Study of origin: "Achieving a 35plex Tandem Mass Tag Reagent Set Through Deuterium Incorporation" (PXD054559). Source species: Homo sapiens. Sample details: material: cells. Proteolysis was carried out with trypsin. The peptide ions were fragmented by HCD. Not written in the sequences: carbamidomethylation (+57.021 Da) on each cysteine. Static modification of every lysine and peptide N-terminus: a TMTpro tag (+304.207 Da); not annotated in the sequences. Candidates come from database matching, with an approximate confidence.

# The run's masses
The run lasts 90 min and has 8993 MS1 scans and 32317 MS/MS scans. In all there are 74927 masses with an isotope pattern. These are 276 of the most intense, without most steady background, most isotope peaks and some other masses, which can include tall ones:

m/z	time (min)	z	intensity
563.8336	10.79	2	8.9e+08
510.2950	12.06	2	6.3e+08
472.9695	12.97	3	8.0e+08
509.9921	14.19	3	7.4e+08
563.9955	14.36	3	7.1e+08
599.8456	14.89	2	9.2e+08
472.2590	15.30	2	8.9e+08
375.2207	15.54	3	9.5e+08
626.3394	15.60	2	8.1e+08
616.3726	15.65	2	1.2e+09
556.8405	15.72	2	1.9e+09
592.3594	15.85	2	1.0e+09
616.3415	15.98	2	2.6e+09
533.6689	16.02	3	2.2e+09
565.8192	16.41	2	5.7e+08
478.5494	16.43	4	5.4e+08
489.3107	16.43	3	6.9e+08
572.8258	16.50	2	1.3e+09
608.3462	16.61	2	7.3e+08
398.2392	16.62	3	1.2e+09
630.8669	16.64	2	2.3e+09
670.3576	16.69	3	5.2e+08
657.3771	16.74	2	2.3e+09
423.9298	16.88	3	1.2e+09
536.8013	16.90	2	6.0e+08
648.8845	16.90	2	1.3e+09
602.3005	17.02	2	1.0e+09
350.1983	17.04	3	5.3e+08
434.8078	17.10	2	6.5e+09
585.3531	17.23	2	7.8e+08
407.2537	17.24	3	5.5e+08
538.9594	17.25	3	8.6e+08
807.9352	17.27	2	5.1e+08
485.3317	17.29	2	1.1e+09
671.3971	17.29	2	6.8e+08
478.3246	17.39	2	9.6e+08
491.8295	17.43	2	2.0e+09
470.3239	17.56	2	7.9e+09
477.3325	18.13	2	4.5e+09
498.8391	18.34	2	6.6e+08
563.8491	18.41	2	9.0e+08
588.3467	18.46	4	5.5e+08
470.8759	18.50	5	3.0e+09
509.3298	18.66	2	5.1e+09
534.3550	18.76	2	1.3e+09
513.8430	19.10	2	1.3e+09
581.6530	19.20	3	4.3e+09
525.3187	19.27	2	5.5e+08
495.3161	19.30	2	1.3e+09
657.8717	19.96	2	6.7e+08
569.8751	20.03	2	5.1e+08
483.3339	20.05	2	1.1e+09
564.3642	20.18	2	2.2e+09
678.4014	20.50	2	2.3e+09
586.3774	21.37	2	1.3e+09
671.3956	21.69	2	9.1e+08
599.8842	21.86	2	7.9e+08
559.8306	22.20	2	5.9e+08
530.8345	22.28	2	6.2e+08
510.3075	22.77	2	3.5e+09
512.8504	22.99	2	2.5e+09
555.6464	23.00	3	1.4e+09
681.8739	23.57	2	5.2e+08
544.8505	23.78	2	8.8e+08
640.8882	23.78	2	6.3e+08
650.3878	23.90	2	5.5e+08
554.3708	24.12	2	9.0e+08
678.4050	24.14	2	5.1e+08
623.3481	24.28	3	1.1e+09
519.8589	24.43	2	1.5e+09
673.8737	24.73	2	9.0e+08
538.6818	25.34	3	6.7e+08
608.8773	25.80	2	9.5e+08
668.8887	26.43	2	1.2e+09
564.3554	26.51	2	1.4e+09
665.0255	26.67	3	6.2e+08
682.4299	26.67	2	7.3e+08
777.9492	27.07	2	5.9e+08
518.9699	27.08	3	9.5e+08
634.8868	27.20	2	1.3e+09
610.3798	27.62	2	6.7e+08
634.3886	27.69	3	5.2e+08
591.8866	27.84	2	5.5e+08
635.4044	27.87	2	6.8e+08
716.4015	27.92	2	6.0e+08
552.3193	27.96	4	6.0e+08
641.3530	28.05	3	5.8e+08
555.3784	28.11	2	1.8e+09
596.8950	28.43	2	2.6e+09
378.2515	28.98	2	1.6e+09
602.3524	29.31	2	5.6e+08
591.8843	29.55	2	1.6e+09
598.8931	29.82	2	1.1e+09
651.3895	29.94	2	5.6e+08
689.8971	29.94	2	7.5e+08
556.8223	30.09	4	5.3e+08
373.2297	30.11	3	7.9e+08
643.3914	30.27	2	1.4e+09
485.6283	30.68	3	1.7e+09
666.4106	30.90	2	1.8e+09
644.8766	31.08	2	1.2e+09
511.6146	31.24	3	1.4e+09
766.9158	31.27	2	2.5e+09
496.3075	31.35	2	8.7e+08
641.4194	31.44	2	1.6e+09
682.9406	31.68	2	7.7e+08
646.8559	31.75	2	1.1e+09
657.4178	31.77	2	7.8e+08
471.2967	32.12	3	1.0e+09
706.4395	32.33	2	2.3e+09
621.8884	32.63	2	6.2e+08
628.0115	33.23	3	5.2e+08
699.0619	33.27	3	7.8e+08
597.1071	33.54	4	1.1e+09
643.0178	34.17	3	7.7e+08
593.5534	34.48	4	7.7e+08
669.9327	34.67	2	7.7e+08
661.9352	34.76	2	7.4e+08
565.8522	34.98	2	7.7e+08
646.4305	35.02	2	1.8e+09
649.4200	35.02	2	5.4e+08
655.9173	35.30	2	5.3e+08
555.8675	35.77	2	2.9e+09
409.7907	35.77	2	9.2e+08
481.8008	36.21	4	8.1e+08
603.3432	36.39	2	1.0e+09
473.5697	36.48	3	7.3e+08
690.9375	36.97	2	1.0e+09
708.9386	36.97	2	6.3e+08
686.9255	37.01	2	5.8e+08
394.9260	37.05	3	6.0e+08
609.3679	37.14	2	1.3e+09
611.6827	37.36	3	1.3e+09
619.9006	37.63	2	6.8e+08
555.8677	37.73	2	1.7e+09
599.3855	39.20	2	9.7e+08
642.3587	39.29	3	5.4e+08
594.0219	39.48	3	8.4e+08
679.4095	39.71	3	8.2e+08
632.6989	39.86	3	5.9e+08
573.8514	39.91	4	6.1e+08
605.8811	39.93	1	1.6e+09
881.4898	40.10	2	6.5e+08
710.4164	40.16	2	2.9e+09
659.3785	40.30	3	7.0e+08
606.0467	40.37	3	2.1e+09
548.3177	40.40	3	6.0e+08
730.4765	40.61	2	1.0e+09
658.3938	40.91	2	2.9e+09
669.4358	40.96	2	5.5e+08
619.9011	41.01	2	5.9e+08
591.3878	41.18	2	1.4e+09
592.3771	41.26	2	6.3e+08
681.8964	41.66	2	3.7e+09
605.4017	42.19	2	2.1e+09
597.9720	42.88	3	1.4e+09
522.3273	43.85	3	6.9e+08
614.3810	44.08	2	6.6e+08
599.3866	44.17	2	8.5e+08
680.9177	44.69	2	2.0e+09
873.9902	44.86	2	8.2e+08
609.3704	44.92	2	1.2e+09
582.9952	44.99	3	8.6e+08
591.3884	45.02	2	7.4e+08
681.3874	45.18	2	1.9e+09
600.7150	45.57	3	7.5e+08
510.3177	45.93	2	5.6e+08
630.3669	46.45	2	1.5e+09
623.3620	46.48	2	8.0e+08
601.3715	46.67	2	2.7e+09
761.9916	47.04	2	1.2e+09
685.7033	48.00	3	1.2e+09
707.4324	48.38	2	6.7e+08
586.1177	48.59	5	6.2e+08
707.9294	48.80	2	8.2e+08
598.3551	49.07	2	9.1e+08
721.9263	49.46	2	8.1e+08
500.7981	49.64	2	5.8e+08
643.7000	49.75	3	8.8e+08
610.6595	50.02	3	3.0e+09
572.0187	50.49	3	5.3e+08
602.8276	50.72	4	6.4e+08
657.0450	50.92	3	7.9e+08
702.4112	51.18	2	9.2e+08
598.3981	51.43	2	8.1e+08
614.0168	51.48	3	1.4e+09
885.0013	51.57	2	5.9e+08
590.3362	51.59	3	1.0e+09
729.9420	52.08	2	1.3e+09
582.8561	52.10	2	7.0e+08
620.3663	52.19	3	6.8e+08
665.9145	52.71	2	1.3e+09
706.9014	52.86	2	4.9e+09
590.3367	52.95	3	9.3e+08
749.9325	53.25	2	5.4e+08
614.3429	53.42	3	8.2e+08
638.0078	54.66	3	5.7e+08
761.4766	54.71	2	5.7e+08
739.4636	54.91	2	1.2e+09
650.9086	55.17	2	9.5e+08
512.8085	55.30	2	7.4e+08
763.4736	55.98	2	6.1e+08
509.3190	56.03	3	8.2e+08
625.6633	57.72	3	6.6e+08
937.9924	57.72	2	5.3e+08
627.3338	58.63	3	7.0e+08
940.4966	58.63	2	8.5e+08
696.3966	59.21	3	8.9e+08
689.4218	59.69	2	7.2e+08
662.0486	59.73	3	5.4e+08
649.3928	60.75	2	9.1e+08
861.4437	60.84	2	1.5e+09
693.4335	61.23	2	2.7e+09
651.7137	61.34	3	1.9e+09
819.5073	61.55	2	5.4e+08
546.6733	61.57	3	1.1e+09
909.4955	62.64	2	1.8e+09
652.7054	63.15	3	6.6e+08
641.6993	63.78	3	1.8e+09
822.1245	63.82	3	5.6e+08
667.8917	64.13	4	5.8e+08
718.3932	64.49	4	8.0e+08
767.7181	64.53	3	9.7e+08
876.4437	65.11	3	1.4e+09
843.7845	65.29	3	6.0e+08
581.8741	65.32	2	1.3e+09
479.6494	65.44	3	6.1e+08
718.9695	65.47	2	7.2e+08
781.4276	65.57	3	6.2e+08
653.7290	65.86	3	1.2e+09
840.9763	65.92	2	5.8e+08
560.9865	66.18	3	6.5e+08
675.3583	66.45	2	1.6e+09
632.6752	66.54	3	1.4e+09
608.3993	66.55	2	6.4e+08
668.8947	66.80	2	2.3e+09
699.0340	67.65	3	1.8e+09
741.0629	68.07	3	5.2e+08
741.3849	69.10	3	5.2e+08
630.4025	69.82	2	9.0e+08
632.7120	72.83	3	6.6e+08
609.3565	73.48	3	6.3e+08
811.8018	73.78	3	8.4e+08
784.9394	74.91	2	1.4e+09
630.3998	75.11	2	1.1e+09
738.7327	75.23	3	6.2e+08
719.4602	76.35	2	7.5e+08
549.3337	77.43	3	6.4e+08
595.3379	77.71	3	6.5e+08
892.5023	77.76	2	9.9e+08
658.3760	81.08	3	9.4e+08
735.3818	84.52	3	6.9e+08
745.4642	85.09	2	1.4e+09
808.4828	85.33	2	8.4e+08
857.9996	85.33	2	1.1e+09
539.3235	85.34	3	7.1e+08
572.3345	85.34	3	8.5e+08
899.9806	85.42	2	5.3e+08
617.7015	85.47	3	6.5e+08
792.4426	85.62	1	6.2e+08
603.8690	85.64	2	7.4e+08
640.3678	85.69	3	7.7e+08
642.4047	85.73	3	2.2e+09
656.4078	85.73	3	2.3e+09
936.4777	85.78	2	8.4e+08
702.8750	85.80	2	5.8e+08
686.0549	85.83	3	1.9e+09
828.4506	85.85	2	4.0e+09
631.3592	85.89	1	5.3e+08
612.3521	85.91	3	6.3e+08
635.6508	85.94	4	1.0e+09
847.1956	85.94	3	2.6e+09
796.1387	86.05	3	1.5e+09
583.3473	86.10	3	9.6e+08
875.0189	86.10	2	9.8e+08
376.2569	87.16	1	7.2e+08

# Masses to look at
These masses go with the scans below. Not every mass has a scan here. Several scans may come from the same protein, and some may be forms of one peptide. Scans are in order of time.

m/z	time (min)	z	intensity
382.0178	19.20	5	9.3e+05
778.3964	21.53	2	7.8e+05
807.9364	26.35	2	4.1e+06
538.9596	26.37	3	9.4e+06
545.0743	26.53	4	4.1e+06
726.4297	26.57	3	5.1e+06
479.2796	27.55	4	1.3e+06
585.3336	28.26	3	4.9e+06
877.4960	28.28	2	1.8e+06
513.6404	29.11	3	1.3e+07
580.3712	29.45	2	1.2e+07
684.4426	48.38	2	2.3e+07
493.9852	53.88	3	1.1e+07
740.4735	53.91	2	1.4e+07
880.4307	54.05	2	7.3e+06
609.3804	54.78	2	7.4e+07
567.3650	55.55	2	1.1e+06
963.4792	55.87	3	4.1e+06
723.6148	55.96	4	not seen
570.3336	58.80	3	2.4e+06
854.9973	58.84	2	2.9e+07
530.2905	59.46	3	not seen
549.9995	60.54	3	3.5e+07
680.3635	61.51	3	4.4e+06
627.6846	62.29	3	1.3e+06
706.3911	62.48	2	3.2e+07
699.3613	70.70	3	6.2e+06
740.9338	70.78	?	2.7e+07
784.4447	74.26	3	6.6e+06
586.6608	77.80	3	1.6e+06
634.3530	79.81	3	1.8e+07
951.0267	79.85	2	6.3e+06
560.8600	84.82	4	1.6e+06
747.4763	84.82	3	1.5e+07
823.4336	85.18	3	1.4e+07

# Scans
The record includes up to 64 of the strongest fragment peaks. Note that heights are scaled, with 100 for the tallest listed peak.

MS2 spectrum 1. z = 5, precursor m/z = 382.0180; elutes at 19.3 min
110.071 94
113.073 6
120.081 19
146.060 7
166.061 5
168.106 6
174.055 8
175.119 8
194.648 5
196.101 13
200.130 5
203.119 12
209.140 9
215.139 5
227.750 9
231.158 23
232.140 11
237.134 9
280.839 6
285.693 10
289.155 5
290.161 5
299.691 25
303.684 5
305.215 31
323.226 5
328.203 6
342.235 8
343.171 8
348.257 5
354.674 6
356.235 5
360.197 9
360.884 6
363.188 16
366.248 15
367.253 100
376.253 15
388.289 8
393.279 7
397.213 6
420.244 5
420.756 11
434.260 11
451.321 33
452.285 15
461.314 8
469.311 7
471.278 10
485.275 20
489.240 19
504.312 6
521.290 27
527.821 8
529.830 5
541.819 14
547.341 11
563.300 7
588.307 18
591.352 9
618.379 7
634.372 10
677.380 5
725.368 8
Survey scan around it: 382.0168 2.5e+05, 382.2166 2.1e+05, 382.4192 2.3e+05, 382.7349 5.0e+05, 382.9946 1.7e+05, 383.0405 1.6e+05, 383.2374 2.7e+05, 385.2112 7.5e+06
Candidate peptides:
  RHLEEIVHVEQGR, confident
Interpreted peaks: 110.071 imm. H; 305.215 cleaved tag; 299.691 b2++; 231.158 b1++; 485.275 b5++; 489.240 y4; 588.307 y5; 363.188 y6++; 541.819 b6++; 420.756 b4++; 232.140 y2; 360.197 y3; 591.352 b7++; 175.119 y1; 725.368 y6; 461.314 b1; 343.171 y3-NH3; 280.839 b4+++; 354.674 y6-NH3++; 356.235 b3++; 200.130 b2+++

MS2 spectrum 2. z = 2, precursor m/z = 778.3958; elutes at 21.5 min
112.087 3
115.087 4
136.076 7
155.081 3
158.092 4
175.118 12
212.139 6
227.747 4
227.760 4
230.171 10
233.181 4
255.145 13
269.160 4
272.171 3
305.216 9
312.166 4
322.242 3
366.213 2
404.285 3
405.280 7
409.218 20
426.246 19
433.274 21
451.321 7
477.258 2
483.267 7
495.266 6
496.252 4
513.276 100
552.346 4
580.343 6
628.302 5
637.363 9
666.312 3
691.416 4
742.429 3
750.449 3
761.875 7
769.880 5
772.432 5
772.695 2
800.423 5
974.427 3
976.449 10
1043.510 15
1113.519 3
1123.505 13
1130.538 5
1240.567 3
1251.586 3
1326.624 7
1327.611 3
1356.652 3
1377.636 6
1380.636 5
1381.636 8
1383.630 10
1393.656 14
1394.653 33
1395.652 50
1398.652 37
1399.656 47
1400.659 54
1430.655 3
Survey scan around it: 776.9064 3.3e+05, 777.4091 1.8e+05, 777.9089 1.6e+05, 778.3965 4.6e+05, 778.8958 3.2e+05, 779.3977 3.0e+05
Candidate peptides:
  QFGYQDSPGPR, confident
Interpreted peaks: 513.276 y5; 433.274 b1; 409.218 y4-NH3; 426.246 y4; 1043.510 b6; 1123.505 y10; 255.145 y2-NH3; 175.118 y1; 976.449 y9; 305.216 cleaved tag; 637.363 b3; 136.076 imm. Y; 405.280 a1; 580.343 b2; 495.266 y5-H2O; 628.302 y6; 1130.538 b7; 800.423 b4; 772.432 a4; 769.880 parent-NH3++; 496.252 y5-NH3; 158.092 y1-NH3; 552.346 a2; 312.166 y3-NH3; 112.087 imm. R-NH3; 1113.519 b7-NH3; 272.171 y2; 155.081 internal PG

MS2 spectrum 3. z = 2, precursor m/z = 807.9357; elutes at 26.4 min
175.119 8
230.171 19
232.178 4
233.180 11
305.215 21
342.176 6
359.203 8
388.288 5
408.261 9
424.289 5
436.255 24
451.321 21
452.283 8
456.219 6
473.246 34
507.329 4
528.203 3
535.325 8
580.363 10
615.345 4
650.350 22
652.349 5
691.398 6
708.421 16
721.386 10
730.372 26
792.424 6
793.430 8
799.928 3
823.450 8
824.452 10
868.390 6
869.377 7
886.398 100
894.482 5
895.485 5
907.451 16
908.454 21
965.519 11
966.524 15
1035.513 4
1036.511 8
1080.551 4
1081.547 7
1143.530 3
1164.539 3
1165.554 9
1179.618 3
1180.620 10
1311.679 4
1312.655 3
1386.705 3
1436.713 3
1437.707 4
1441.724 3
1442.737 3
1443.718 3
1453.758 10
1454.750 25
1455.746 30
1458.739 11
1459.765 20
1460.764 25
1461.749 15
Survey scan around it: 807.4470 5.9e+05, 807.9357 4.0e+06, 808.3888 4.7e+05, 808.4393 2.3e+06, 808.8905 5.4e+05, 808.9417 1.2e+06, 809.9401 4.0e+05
Candidate peptides:
  MVDAADQEK, confident
Interpreted peaks: 436.255 b1; 650.350 b3; 451.321 y1; 305.215 cleaved tag; 708.421 y3; 907.451 b6; 965.519 y6; 580.363 y2; 721.386 b4; 408.261 a1; 535.325 b2; 823.450 y4; 691.398 y3-NH3; 792.424 b5; 895.485 y5 isotope; 894.482 y5; 1035.513 b7; 507.329 a2; 1080.551 y7; 1164.539 b8; 1179.618 y8

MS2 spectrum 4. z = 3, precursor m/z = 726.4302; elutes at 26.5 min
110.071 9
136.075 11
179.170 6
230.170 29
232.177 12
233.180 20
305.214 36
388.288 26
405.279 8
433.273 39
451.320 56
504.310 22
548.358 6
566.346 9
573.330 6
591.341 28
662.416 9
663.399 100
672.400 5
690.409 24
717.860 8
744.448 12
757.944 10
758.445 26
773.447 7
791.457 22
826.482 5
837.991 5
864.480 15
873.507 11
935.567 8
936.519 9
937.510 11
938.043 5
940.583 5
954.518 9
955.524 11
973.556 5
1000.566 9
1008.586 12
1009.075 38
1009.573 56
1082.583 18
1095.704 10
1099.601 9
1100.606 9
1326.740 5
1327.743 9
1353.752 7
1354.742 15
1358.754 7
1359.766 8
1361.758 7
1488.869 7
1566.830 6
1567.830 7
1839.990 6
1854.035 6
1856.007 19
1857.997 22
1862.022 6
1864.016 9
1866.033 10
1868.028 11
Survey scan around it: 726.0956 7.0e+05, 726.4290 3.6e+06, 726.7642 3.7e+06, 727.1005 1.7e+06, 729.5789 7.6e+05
Candidate peptides:
  QASVTYQKPDK, confident
Interpreted peaks: 663.399 y3; 451.320 y1; 433.273 b1; 305.214 cleaved tag; 591.341 b3; 690.409 b4; 791.457 b5; 504.310 b2; 1082.583 b7; 955.524 b6 isotope; 136.075 imm. Y; 757.944 b8++; 1095.704 y4; 566.346 y2; 954.518 b6; 662.416 a4; 936.519 b6-H2O; 405.279 a1; 773.447 b5-H2O; 573.330 b3-H2O; 548.358 y4++; 672.400 b4-H2O

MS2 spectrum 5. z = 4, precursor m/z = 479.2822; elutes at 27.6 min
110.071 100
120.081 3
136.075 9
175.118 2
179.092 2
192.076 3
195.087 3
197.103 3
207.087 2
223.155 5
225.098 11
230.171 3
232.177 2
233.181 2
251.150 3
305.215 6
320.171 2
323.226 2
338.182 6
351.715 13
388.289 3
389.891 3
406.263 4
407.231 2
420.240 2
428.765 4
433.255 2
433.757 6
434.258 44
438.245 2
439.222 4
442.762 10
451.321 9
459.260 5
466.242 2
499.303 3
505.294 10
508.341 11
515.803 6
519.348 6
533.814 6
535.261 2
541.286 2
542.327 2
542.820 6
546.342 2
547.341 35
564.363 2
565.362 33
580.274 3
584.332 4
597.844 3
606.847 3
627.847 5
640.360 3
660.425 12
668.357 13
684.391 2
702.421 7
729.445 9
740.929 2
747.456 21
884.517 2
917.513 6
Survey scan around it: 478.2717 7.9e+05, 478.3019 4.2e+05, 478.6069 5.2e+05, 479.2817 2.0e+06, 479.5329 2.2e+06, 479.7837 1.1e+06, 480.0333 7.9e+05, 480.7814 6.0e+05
Candidate peptides:
  EIISHISQHGGK, confident
Interpreted peaks: 110.071 imm. H; 434.258 b1; 547.341 b2; 565.362 y3; 747.456 b4; 351.715 y4++; 660.425 b3; 225.098 internal SH; 508.341 y2; 442.762 b5++; 451.321 y1; 729.445 b4-H2O; 702.421 y4; 305.215 cleaved tag; 533.814 b7-H2O++; 338.182 internal ISH; 515.803 y7++; 433.757 b5-H2O++; 519.348 a2; 542.820 b7++; 917.513 y6; 627.847 y9++; 459.260 y6++; 223.155 internal HI-CO; 406.263 a1; 584.332 y8++; 499.303 b6++; 597.844 b8-H2O++; 195.087 internal HG; 389.891 y8+++; 251.150 internal HI; 606.847 b8++; 197.103 internal SH-CO; 466.242 internal HISQ; 320.171 internal ISH-H2O; 407.231 y5-NH3++; 884.517 b5; 684.391 y10++; 207.087 internal SH-H2O; 740.929 y11++

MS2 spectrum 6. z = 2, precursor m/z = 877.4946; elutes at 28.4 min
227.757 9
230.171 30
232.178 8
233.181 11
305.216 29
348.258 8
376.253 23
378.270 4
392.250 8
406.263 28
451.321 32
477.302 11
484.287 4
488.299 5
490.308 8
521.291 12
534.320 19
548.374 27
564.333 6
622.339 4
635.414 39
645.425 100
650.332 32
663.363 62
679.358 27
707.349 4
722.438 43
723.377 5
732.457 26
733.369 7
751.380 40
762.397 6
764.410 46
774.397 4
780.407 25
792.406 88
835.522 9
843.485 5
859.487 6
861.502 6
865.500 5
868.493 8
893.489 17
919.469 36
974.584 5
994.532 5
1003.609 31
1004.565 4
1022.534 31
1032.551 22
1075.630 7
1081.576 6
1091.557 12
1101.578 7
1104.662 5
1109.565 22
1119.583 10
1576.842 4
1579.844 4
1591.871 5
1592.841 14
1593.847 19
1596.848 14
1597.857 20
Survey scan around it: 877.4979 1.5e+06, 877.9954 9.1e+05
Candidate peptides:
  ATSDTLESPPK, confident
Interpreted peaks: 645.425 y3; 451.321 y1; 1022.534 b7; 305.216 cleaved tag; 679.358 b4; 548.374 y2; 732.457 y4; 780.407 b5; 376.253 b1; 1109.565 b8; 893.489 b6; 1091.557 b8-H2O; 477.302 b2; 348.258 a1; 868.493 parent-H2O++; 1075.630 y7; 1081.576 a8; 762.397 b5-H2O; 861.502 y5; 564.333 b3; 865.500 a6; 843.485 y5-H2O; 974.584 y6

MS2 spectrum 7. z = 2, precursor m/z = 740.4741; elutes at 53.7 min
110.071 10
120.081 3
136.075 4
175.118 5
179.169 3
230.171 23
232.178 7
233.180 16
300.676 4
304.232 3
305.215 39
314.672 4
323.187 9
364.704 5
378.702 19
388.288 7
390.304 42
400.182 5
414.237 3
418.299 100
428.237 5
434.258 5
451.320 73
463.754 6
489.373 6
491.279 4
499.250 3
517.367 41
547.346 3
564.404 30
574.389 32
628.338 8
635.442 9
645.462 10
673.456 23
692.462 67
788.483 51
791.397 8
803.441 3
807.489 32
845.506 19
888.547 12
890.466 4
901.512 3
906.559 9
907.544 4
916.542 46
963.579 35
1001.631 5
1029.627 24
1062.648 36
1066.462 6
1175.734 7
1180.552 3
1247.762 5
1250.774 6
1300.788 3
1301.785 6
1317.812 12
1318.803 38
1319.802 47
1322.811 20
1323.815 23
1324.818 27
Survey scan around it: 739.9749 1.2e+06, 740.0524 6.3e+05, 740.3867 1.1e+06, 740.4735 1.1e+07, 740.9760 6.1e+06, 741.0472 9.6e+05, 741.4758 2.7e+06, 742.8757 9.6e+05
Candidate peptides:
  IVGVDGAIK, confident
Interpreted peaks: 418.299 b1; 451.320 y1; 692.462 y4; 788.483 b5; 916.542 b7; 390.304 a1; 517.367 b2; 305.215 cleaved tag; 1062.648 y8; 963.579 y7; 574.389 b3; 807.489 y5; 564.404 y2; 1029.627 b8; 673.456 b4; 845.506 b6; 888.547 y6-H2O; 645.462 a4; 906.559 y6; 635.442 y3; 489.373 a2; 1001.631 a8

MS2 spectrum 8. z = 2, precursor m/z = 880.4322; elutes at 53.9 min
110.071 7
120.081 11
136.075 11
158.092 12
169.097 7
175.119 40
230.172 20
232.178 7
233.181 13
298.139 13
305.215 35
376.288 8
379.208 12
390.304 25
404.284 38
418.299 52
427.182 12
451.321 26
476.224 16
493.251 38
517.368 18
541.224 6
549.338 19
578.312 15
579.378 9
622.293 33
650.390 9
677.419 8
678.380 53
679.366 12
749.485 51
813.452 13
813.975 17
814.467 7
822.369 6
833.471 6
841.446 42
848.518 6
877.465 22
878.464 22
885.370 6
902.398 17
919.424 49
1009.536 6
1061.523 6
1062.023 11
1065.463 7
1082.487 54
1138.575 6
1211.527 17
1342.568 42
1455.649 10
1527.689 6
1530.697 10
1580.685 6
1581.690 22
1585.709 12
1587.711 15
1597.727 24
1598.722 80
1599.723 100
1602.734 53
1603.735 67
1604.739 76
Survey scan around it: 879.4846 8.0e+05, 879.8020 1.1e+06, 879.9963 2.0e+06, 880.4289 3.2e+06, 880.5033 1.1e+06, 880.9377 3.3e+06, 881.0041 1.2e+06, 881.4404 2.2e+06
Candidate peptides:
  LMEYPAEENGFR, confident
Interpreted peaks: 1082.487 y9; 678.380 b3; 418.299 b1; 919.424 y8; 841.446 b4; 1342.568 y11; 175.119 y1; 493.251 y4; 305.215 cleaved tag; 622.293 y5; 390.304 a1; 549.338 b2; 902.398 y8-NH3; 1211.527 y10; 476.224 y4-NH3; 298.139 internal PAE; 813.452 a4; 427.182 internal PAEE; 158.092 y1-NH3; 379.208 y3; 120.081 imm. F; 136.075 imm. Y; 650.390 a3; 1065.463 y9-NH3; 541.224 internal PAEEN; 1138.575 b7; 822.369 y7; 1009.536 b6

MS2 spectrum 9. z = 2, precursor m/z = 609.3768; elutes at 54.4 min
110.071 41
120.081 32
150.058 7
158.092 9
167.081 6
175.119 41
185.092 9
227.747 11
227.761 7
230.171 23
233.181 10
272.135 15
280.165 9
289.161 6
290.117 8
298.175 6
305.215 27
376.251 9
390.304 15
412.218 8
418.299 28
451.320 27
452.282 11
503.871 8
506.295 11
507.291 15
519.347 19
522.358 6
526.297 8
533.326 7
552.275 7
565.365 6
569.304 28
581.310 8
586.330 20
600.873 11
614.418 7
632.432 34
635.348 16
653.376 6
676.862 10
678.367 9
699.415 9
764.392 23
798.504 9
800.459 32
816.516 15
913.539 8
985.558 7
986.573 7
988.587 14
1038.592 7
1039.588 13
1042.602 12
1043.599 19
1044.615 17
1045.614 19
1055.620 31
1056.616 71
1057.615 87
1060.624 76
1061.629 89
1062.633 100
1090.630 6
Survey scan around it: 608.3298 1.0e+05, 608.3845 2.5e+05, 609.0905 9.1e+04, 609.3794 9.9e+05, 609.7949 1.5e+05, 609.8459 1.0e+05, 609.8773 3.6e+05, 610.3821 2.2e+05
Candidate peptides:
  ITLPSINR, fairly confident
Interpreted peaks: 175.119 y1; 632.432 b3; 800.459 y7; 569.304 y5-NH3; 418.299 b1; 305.215 cleaved tag; 586.330 y5; 519.347 b2; 390.304 a1; 272.135 y2-NH3; 816.516 b5; 600.873 parent-NH3++; 798.504 b5-H2O; 699.415 y6; 158.092 y1-NH3; 280.165 internal LPS-H2O; 412.218 internal PSIN; 614.418 b3-H2O; 298.175 internal LPS; 289.161 y2

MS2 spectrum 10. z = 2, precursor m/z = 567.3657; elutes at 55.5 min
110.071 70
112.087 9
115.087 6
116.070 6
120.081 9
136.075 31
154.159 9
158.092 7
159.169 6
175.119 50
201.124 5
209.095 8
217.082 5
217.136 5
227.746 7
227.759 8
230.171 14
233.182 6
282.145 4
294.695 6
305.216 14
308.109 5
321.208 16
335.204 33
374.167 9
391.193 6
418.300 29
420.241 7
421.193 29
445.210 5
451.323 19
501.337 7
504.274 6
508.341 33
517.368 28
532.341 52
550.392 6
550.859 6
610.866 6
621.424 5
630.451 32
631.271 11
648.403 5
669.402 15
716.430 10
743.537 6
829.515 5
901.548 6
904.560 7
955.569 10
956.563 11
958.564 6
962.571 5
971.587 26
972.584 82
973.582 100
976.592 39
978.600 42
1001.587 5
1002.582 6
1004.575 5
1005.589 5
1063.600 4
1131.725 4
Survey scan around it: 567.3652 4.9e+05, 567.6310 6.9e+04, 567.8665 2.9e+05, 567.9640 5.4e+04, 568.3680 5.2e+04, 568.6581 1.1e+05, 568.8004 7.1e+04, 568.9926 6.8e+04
Candidate peptides:
  LVLLSER, tentative
Interpreted peaks: 175.119 y1; 630.451 b3; 418.300 b1; 517.368 b2; 305.216 cleaved tag; 716.430 y6; 112.087 imm. R-NH3; 374.167 y3-NH3; 158.092 y1-NH3; 391.193 y3; 743.537 b4; 504.274 y4

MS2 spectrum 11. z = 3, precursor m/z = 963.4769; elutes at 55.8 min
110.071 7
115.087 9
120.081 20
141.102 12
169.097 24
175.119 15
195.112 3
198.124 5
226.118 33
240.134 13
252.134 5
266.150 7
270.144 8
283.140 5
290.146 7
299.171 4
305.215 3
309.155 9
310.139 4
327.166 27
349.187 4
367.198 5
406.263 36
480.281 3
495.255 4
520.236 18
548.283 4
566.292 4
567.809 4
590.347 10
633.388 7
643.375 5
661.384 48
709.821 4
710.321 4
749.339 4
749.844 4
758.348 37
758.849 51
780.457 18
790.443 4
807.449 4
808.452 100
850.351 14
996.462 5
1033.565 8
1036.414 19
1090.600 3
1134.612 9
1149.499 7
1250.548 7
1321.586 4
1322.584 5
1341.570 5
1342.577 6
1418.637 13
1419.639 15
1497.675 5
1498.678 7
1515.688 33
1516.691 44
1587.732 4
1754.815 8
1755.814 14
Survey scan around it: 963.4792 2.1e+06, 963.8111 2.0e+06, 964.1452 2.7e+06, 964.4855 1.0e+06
Candidate peptides:
  TPSAFPQTPAAPPATLGEGSADTEDR, confident
Interpreted peaks: 808.452 b5; 758.849 y15++ isotope; 661.384 b4; 1516.691 y15 isotope; 758.348 y15++; 406.263 b1; 226.118 internal PQ; 1515.688 y15; 327.166 internal PQT; 169.097 internal PA; 120.081 imm. F; 1036.414 y10; 520.236 y4; 780.457 a5; 1419.639 y14 isotope; 175.119 y1; 850.351 y8; 1755.814 y18 isotope; 1418.637 y14; 240.134 internal PAA; 141.102 internal PA-CO; 590.347 b3; 1134.612 b8; 309.155 internal PQT-H2O; 270.144 internal TPA; 1033.565 b7; 1754.815 y18; 266.150 internal APP; 1149.499 y11; 1498.678 y15-H2O isotope; 633.388 a4; 1250.548 y12; 290.146 y2; 198.124 internal PQ-CO; 252.134 internal TPA-H2O; 643.375 b4-H2O; 1497.675 y15-H2O; 1322.584 y13 isotope; 367.198 internal PPAT; 1321.586 y13; 710.321 y14++ isotope; 495.255 internal PQTPA; 709.821 y14++; 749.844 y15-H2O++ isotope; 790.443 b5-H2O; 566.292 internal PQTPAA; 749.339 y15-H2O++; 195.112 internal PP; 305.215 cleaved tag; 480.281 internal PPATL

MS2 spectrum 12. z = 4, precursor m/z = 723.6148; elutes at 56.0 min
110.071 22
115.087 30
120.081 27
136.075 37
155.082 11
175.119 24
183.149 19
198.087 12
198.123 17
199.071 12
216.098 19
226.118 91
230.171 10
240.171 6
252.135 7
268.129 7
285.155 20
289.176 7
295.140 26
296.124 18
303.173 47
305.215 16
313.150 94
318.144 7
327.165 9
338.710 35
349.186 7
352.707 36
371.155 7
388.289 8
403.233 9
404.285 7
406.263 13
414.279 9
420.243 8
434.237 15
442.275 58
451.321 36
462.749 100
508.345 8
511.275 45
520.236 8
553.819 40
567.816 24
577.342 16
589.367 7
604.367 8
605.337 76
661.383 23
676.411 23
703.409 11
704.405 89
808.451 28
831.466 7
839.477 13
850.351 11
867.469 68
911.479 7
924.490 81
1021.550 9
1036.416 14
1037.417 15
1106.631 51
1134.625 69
Candidate peptides:
  TPSAFPQTPAAPPATLGEGSADTEDR via the M+3 peak, fairly confident
Interpreted peaks: 808.451 b5; 120.081 imm. F; 175.119 y1; 661.383 b4; 305.215 cleaved tag; 1037.417 y10 isotope; 1036.416 y10; 406.263 b1; 850.351 y8; 520.236 y4

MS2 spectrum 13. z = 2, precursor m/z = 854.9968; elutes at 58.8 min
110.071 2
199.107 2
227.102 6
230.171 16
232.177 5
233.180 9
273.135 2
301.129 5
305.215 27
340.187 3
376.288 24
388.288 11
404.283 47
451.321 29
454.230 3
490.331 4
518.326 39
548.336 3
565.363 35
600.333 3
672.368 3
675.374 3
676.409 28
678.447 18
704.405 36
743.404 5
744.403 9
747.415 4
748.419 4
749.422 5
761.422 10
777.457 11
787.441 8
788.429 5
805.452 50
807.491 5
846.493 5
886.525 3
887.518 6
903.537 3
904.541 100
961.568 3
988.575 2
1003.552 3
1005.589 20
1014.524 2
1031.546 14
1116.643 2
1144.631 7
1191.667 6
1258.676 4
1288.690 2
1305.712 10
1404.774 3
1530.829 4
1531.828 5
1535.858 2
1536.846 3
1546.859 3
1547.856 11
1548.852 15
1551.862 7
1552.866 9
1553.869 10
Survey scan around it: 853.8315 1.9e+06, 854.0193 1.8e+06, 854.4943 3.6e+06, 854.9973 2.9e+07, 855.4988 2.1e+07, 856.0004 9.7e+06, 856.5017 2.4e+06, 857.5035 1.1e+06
Candidate peptides:
  VNWTPEINK, confident
Interpreted peaks: 904.541 y5; 805.452 b4; 404.283 b1; 518.326 b2; 704.405 b3; 565.363 y2; 451.321 y1; 676.409 a3; 305.215 cleaved tag; 376.288 a1; 1005.589 y6; 678.447 y3; 1031.546 b6; 777.457 a4; 1305.712 y8; 787.441 b4-H2O; 1144.631 b7; 227.102 internal PE; 887.518 y5-NH3; 1191.667 y7; 788.429 b4-NH3; 807.491 y4; 301.129 internal NW; 490.331 a2; 1258.676 b8; 454.230 internal PEIN; 1003.552 a6; 340.187 internal PEI; 548.336 y2-NH3; 886.525 y5-H2O; 199.107 internal TP; 273.135 internal NW-CO; 1288.690 y8-NH3; 1014.524 b6-NH3; 1116.643 a7

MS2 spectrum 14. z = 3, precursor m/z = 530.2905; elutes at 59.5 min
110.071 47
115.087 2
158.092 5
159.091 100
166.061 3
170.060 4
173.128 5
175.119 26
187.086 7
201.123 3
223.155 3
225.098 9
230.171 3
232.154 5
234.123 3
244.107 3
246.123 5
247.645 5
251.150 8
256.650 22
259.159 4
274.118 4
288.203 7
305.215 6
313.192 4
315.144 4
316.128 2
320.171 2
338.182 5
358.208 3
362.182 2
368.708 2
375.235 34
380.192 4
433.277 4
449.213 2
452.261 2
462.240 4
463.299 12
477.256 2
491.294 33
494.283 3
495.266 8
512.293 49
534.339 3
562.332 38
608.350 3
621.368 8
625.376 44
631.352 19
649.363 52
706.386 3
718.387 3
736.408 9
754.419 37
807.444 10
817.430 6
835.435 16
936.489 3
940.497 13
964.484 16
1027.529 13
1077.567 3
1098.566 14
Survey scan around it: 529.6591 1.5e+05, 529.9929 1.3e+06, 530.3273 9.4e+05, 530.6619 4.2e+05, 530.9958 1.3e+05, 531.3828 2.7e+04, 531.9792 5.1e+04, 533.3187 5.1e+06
Candidate peptides:
  WASWELHSLR, confident
Interpreted peaks: 159.091 imm. W; 649.363 b3; 512.293 y4; 110.071 imm. H; 625.376 y5; 562.332 b2; 754.419 y6; 375.235 y3; 491.294 b1; 175.119 y1; 256.650 y4++; 631.352 b3-H2O; 835.435 b4; 964.484 b5; 1098.566 y9; 1027.529 y8; 940.497 y7; 463.299 a1; 807.444 a4; 736.408 y6-H2O; 225.098 internal HS; 495.266 y4-NH3; 621.368 a3; 251.150 internal LH; 288.203 y2; 305.215 cleaved tag; 817.430 b4-H2O; 173.128 internal SL-CO; 247.645 y4-H2O++; 338.182 internal LHS; 246.123 internal SW-CO; 158.092 y1-NH3; 274.118 internal SW; 313.192 y5++; 380.192 internal ELH; 462.240 y7-NH3++; 936.489 a5; 201.123 internal SL; 494.283 y4-H2O; 608.350 y5-NH3; 1077.567 b6; 534.339 a2; 223.155 internal LH-CO; 358.208 y3-NH3; 362.182 internal ELH-H2O; 316.128 internal WE; 368.708 y6-H2O++; 320.171 internal LHS-H2O

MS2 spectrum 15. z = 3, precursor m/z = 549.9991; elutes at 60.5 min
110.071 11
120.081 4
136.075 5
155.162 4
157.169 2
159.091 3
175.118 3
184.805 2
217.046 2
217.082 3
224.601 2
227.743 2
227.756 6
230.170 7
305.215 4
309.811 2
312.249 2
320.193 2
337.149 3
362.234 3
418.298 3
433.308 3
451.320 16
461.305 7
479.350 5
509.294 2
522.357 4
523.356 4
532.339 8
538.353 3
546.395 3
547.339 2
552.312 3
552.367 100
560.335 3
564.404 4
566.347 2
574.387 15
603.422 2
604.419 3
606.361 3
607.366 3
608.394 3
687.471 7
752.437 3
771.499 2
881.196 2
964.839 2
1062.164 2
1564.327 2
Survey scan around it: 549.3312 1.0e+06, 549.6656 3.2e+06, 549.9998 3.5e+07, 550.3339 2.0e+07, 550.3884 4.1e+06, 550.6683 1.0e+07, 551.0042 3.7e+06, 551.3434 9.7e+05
Candidate peptides: not identified

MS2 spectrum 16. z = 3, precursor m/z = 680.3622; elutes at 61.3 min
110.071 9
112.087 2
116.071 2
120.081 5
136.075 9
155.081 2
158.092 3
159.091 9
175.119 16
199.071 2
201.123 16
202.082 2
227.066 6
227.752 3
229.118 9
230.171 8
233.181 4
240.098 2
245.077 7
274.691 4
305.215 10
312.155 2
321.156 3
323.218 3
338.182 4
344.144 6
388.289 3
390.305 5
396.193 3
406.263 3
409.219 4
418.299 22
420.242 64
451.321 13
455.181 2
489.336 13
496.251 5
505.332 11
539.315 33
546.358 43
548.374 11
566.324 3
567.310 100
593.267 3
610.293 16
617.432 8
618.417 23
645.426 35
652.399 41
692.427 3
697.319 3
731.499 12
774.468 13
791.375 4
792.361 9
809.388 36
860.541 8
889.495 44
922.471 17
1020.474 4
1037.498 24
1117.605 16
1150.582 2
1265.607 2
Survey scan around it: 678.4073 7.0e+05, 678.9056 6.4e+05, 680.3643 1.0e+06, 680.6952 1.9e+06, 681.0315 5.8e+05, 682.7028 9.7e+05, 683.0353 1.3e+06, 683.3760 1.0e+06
Candidate peptides:
  IAGVEDIDIQANSAYR, confident
Interpreted peaks: 889.495 b6; 546.358 b3; 809.388 y7; 645.426 b4; 1037.498 y9; 418.299 b1; 922.471 y8; 1117.605 b8; 175.119 y1; 201.123 internal VE-CO; 610.293 y5; 774.468 b5; 489.336 b2; 305.215 cleaved tag; 136.075 imm. Y; 792.361 y7-NH3; 229.118 internal VE; 617.432 a4; 245.077 internal ED; 227.066 internal ED-H2O; 344.144 internal VED; 390.305 a1; 496.251 y4; 409.219 y3; 338.182 y2; 791.375 y7-H2O; 1020.474 y9-NH3; 321.156 y2-NH3; 396.193 y7-H2O++; 158.092 y1-NH3; 593.267 y5-NH3; 112.087 imm. R-NH3; 1150.582 y10; 202.082 internal NS; 1265.607 y11

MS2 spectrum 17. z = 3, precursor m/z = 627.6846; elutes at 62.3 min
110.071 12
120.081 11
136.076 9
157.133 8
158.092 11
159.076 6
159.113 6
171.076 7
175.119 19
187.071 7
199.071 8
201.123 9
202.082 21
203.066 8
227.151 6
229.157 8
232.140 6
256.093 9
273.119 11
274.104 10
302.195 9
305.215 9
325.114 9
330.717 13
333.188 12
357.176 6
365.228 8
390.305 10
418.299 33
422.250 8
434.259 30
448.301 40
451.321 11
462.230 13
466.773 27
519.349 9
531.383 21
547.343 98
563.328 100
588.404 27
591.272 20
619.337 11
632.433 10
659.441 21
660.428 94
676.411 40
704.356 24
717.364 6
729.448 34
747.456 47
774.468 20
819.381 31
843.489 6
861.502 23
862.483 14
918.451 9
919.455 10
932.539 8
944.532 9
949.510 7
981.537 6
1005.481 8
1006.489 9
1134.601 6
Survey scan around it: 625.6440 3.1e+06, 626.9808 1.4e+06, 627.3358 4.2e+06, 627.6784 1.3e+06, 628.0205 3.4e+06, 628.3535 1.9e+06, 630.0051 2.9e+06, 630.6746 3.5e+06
Candidate peptides:
  NEALAPPLLDAEPAR, tentative
Interpreted peaks: 175.119 y1; 158.092 y1-NH3; 619.337 b3; 305.215 cleaved tag; 981.537 y9
Likely co-fragmented peptide: ILGADTSVDLEETGR (3+, m/z 627.34): 232.140 y2; 333.188 y3; 462.230 y4; 531.383 b2; 588.404 b3; 591.272 y5; 659.441 b4; 704.356 y6; 774.468 b5; 819.381 y7; 918.451 y8; 1005.481 y9

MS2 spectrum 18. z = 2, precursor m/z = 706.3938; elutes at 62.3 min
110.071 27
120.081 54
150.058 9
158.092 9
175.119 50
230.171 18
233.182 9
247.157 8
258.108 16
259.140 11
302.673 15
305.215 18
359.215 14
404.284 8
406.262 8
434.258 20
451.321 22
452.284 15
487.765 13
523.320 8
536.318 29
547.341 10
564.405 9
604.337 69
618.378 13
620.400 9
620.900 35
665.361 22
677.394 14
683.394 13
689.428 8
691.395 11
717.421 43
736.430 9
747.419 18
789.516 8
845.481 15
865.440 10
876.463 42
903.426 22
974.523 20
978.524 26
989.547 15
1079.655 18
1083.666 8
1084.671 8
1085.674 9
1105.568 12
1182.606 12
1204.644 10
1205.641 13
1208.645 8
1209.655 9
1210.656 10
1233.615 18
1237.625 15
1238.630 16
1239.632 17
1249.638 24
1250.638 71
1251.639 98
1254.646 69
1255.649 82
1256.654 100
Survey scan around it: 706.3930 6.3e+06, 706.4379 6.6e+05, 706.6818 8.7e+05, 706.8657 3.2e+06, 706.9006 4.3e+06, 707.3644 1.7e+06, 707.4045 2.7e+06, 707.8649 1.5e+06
Candidate peptides:
  EIAEELFTR, confident
Interpreted peaks: 120.081 imm. F; 175.119 y1; 876.463 b5; 536.318 y4; 978.524 y8; 665.361 y5; 434.258 b1; 305.215 cleaved tag; 747.419 b4; 989.547 b6; 618.378 b3; 259.140 y2-NH3; 865.440 y7; 547.341 b2; 158.092 y1-NH3; 406.262 a1

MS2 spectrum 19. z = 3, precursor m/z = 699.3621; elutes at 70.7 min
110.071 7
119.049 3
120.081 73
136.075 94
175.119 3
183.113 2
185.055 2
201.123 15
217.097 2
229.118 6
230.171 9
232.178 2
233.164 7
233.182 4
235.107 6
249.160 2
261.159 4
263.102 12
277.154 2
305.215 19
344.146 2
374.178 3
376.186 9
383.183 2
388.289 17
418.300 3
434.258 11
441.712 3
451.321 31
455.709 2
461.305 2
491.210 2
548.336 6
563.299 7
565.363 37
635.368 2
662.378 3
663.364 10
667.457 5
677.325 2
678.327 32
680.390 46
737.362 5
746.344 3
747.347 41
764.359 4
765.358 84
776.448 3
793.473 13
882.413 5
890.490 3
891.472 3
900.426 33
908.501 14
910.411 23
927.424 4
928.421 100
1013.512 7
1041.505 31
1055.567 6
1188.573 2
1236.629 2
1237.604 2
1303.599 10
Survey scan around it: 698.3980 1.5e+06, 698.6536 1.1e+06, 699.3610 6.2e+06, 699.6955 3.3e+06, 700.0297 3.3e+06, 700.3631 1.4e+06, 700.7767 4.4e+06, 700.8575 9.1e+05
Candidate peptides:
  EEDSYLFDLDNK, confident
Interpreted peaks: 928.421 b5; 136.075 imm. Y; 765.358 b4; 120.081 imm. F; 680.390 y3; 747.347 b4-H2O; 565.363 y2; 900.426 a5; 678.327 b3; 1041.505 b6; 451.321 y1; 910.411 b5-H2O; 305.215 cleaved tag; 201.123 internal DL-CO; 908.501 y5; 793.473 y4; 263.102 internal FD; 434.258 b1; 663.364 y3-NH3; 1303.599 b8; 376.186 internal LFD; 563.299 b2; 233.164 internal LF-CO; 1013.512 a6; 229.118 internal DL; 548.336 y2-NH3; 235.107 internal FD-CO; 1055.567 y6; 737.362 a4; 261.159 internal LF; 662.378 y3-H2O; 891.472 y5-NH3; 890.490 y5-H2O; 776.448 y4-NH3; 491.210 internal FDLD; 249.160 internal YL-CO; 344.146 internal DLD; 1188.573 b7; 277.154 internal YL

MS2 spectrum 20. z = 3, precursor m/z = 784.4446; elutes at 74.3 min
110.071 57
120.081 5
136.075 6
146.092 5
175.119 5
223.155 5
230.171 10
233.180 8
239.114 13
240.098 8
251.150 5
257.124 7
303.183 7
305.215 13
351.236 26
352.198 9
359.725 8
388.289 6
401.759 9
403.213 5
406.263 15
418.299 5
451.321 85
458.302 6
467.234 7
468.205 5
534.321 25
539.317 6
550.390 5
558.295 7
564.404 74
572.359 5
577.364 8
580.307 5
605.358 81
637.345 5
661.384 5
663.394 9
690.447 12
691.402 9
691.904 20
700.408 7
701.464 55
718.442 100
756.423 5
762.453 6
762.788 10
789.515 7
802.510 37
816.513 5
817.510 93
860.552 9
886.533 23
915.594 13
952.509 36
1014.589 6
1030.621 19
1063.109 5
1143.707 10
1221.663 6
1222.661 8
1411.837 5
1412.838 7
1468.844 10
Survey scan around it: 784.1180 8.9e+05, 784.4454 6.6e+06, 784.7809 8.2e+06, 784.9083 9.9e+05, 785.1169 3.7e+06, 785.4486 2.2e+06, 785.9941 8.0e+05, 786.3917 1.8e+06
Candidate peptides: no peptide assigned

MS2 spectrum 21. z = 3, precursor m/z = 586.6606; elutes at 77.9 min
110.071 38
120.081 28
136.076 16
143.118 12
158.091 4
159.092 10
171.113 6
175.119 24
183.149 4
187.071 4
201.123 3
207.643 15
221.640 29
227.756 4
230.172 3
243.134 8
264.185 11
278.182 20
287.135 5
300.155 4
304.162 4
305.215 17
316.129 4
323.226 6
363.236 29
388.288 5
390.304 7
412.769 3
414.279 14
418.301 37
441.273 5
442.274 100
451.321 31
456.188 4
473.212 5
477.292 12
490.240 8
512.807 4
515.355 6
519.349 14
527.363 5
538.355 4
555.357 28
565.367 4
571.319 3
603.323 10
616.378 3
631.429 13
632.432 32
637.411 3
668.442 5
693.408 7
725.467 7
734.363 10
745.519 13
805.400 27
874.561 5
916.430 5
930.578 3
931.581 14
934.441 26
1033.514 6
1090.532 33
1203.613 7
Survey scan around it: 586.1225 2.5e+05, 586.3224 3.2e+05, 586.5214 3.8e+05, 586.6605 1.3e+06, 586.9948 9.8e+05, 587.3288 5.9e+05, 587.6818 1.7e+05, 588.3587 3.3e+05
Candidate peptides:
  HLLGVEAMLWER, confident
Interpreted peaks: 442.274 b1; 110.071 imm. H; 1090.532 y9; 221.640 b1++; 363.236 b4++; 555.357 b2; 805.400 y6; 934.441 y7; 175.119 y1; 278.182 b2++; 305.215 cleaved tag; 414.279 a1; 143.118 internal LG-CO; 477.292 b6++; 159.092 imm. W; 603.323 y4; 734.363 y5; 490.240 y3; 1203.613 y10; 725.467 b4; 171.113 internal LG; 1033.514 y8; 668.442 b3; 287.135 y2-NH3; 916.430 y7-H2O; 527.363 a2; 473.212 y3-NH3; 316.129 internal WE; 300.155 internal VEA; 158.091 y1-NH3; 512.807 b7++; 304.162 y2; 412.769 b5++

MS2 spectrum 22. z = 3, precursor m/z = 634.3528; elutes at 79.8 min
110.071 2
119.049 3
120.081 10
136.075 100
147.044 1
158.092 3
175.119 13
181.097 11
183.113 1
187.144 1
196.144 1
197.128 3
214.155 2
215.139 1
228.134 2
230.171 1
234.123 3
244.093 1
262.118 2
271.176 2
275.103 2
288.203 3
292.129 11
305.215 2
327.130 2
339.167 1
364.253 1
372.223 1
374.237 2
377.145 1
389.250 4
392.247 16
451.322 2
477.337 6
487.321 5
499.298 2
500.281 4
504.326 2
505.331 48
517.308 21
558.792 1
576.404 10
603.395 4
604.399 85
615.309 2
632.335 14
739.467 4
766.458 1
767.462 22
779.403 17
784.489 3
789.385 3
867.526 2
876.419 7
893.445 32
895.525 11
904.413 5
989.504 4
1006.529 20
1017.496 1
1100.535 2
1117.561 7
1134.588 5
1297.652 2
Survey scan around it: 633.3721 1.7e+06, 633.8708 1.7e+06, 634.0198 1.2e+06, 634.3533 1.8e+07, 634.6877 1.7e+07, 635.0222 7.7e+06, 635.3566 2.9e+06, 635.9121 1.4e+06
Candidate peptides:
  SLVYQLNFDQTLR, confident
Interpreted peaks: 136.075 imm. Y; 604.399 b3; 505.331 b2; 893.445 y7; 767.462 b4; 517.308 y4; 1006.529 y8; 779.403 y6; 392.247 b1; 632.335 y5; 175.119 y1; 895.525 b5; 292.129 internal YQ; 576.404 a3; 120.081 imm. F; 876.419 y7-NH3; 1117.561 y9-NH3; 477.337 a2; 487.321 b2-H2O; 1134.588 y9; 739.467 a4; 989.504 y8-NH3; 500.281 y4-NH3; 389.250 y3; 234.123 internal NF-CO; 288.203 y2; 197.128 internal TL-H2O; 158.092 y1-NH3; 228.134 internal LN; 867.526 a5; 499.298 y4-H2O; 262.118 internal NF; 271.176 y2-NH3; 305.215 cleaved tag; 1297.652 y10; 615.309 y5-NH3; 372.223 y3-NH3; 364.253 a1; 244.093 internal DQ; 187.144 internal TL-CO; 215.139 internal TL; 558.792 y9-H2O++; 377.145 internal NFD

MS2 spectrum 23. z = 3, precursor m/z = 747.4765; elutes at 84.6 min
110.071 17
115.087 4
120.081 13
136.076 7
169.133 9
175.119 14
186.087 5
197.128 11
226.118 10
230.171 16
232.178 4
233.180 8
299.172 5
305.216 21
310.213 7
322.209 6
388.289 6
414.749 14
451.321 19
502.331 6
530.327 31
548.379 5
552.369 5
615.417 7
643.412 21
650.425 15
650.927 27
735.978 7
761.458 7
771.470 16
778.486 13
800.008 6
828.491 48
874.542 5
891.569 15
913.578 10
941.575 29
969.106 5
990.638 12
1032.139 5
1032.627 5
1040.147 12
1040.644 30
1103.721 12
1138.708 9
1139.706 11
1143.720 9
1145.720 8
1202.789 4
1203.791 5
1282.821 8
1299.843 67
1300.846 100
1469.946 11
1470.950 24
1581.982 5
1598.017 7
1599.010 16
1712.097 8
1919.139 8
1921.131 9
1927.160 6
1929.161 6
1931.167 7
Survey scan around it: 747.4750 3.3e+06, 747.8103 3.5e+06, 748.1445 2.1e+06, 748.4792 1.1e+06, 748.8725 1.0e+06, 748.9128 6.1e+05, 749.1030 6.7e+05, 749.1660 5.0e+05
Candidate peptides:
  PQLQGIPVLVLGNKR, confident
Interpreted peaks: 1300.846 y9 isotope; 1299.843 y9; 828.491 b5; 530.327 b2; 941.575 b6; 643.412 b3; 305.216 cleaved tag; 771.470 b4; 650.425 y9++; 891.569 y5; 175.119 y1; 778.486 y4; 1103.721 y7; 990.638 y6; 1469.946 y11; 197.128 internal PV; 913.578 a6; 169.133 internal PV-CO; 1282.821 y9-NH3; 615.417 a3; 761.458 y4-NH3; 310.213 internal IPV; 1598.017 y12; 502.331 a2; 299.172 internal LQG; 1203.791 y8 isotope; 552.369 y7++; 874.542 y5-NH3; 186.087 internal QG; 1202.789 y8

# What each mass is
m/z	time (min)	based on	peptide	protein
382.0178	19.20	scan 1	RHLEEIVHVEQGR	AMPD2
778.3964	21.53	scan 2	QFGYQDSPGPR	ZNF24
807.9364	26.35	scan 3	MVDAADQEK	ARL8A
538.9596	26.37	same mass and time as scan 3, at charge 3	MVDAADQEK	ARL8A
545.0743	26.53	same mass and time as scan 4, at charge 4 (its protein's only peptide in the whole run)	QASVTYQKPDK	SDC3 (rests on one peptide)
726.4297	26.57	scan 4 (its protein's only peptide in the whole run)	QASVTYQKPDK	SDC3 (rests on one peptide)
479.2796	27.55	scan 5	EIISHISQHGGK	SMCHD1
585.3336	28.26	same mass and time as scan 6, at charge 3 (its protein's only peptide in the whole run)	ATSDTLESPPK	USP1 (rests on one peptide)
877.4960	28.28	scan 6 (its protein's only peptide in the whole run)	ATSDTLESPPK	USP1 (rests on one peptide)
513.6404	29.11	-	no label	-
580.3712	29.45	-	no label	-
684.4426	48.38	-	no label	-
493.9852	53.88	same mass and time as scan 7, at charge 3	IVGVDGAIK	HECTD1
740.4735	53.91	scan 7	IVGVDGAIK	HECTD1
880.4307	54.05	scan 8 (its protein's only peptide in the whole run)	LMEYPAEENGFR	ATG5 (rests on one peptide)
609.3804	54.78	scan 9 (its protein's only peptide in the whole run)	ITLPSINR	DDHD2 (rests on one peptide)
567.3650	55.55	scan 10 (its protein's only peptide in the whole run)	LVLLSER (uncertain)	MAN2B2, if the peptide is right (rests on one peptide)
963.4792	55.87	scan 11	TPSAFPQTPAAPPATLGEGSADTEDR	EHMT1
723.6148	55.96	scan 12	TPSAFPQTPAAPPATLGEGSADTEDR via the M+3 peak	EHMT1
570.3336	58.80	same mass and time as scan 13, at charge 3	VNWTPEINK	SMCHD1
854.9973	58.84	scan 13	VNWTPEINK	SMCHD1
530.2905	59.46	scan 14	WASWELHSLR	ZNF24
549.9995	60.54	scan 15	no label	-
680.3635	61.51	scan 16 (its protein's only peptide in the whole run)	IAGVEDIDIQANSAYR	MGRN1 (rests on one peptide)
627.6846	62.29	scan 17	NEALAPPLLDAEPAR (uncertain)	MGAT2, if the peptide is right
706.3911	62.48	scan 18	EIAEELFTR	AMPD2
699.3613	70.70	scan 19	EEDSYLFDLDNK	EHMT1
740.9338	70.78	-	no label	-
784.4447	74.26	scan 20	no label	-
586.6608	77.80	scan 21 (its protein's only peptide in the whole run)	HLLGVEAMLWER	RASA4 (or a close relative) (rests on one peptide)
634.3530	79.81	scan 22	SLVYQLNFDQTLR	MGAT2
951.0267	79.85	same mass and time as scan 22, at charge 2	SLVYQLNFDQTLR	MGAT2
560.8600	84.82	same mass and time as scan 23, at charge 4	PQLQGIPVLVLGNKR	ARL8A (or a close relative)
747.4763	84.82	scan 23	PQLQGIPVLVLGNKR	ARL8A (or a close relative)
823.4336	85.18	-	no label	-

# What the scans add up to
- Scans 1 and 18: 2 peptides of AMP deaminase 2 (AMPD2, Q01433). These scans cover residues 71-79 and 386-398 of its 825 residues.
- Scans 2 and 14: 2 peptides of Zinc finger protein 24 (ZNF24, P17028). These scans cover residues 57-67 and 178-187 of its 368 residues.
- Scans 3 and 23: 2 peptides of ADP-ribosylation factor-like protein 8A (ARL8A, Q96BM9). These scans cover residues 95-103 and 118-132 of its 186 residues. 1 of the peptides could also come from a close relative.
- Scans 5 and 13: 2 peptides of Structural maintenance of chromosomes flexible hinge domain-containing protein 1 (SMCHD1, A6NHR9). These scans cover residues 760-771 and 1093-1101 of its 2005 residues.
- Scans 11, 12 and 19: 2 peptides of Histone-lysine N-methyltransferase EHMT1 (EHMT1, Q9H9B1). These scans cover residues 164-189 and 1169-1180 of its 1298 residues.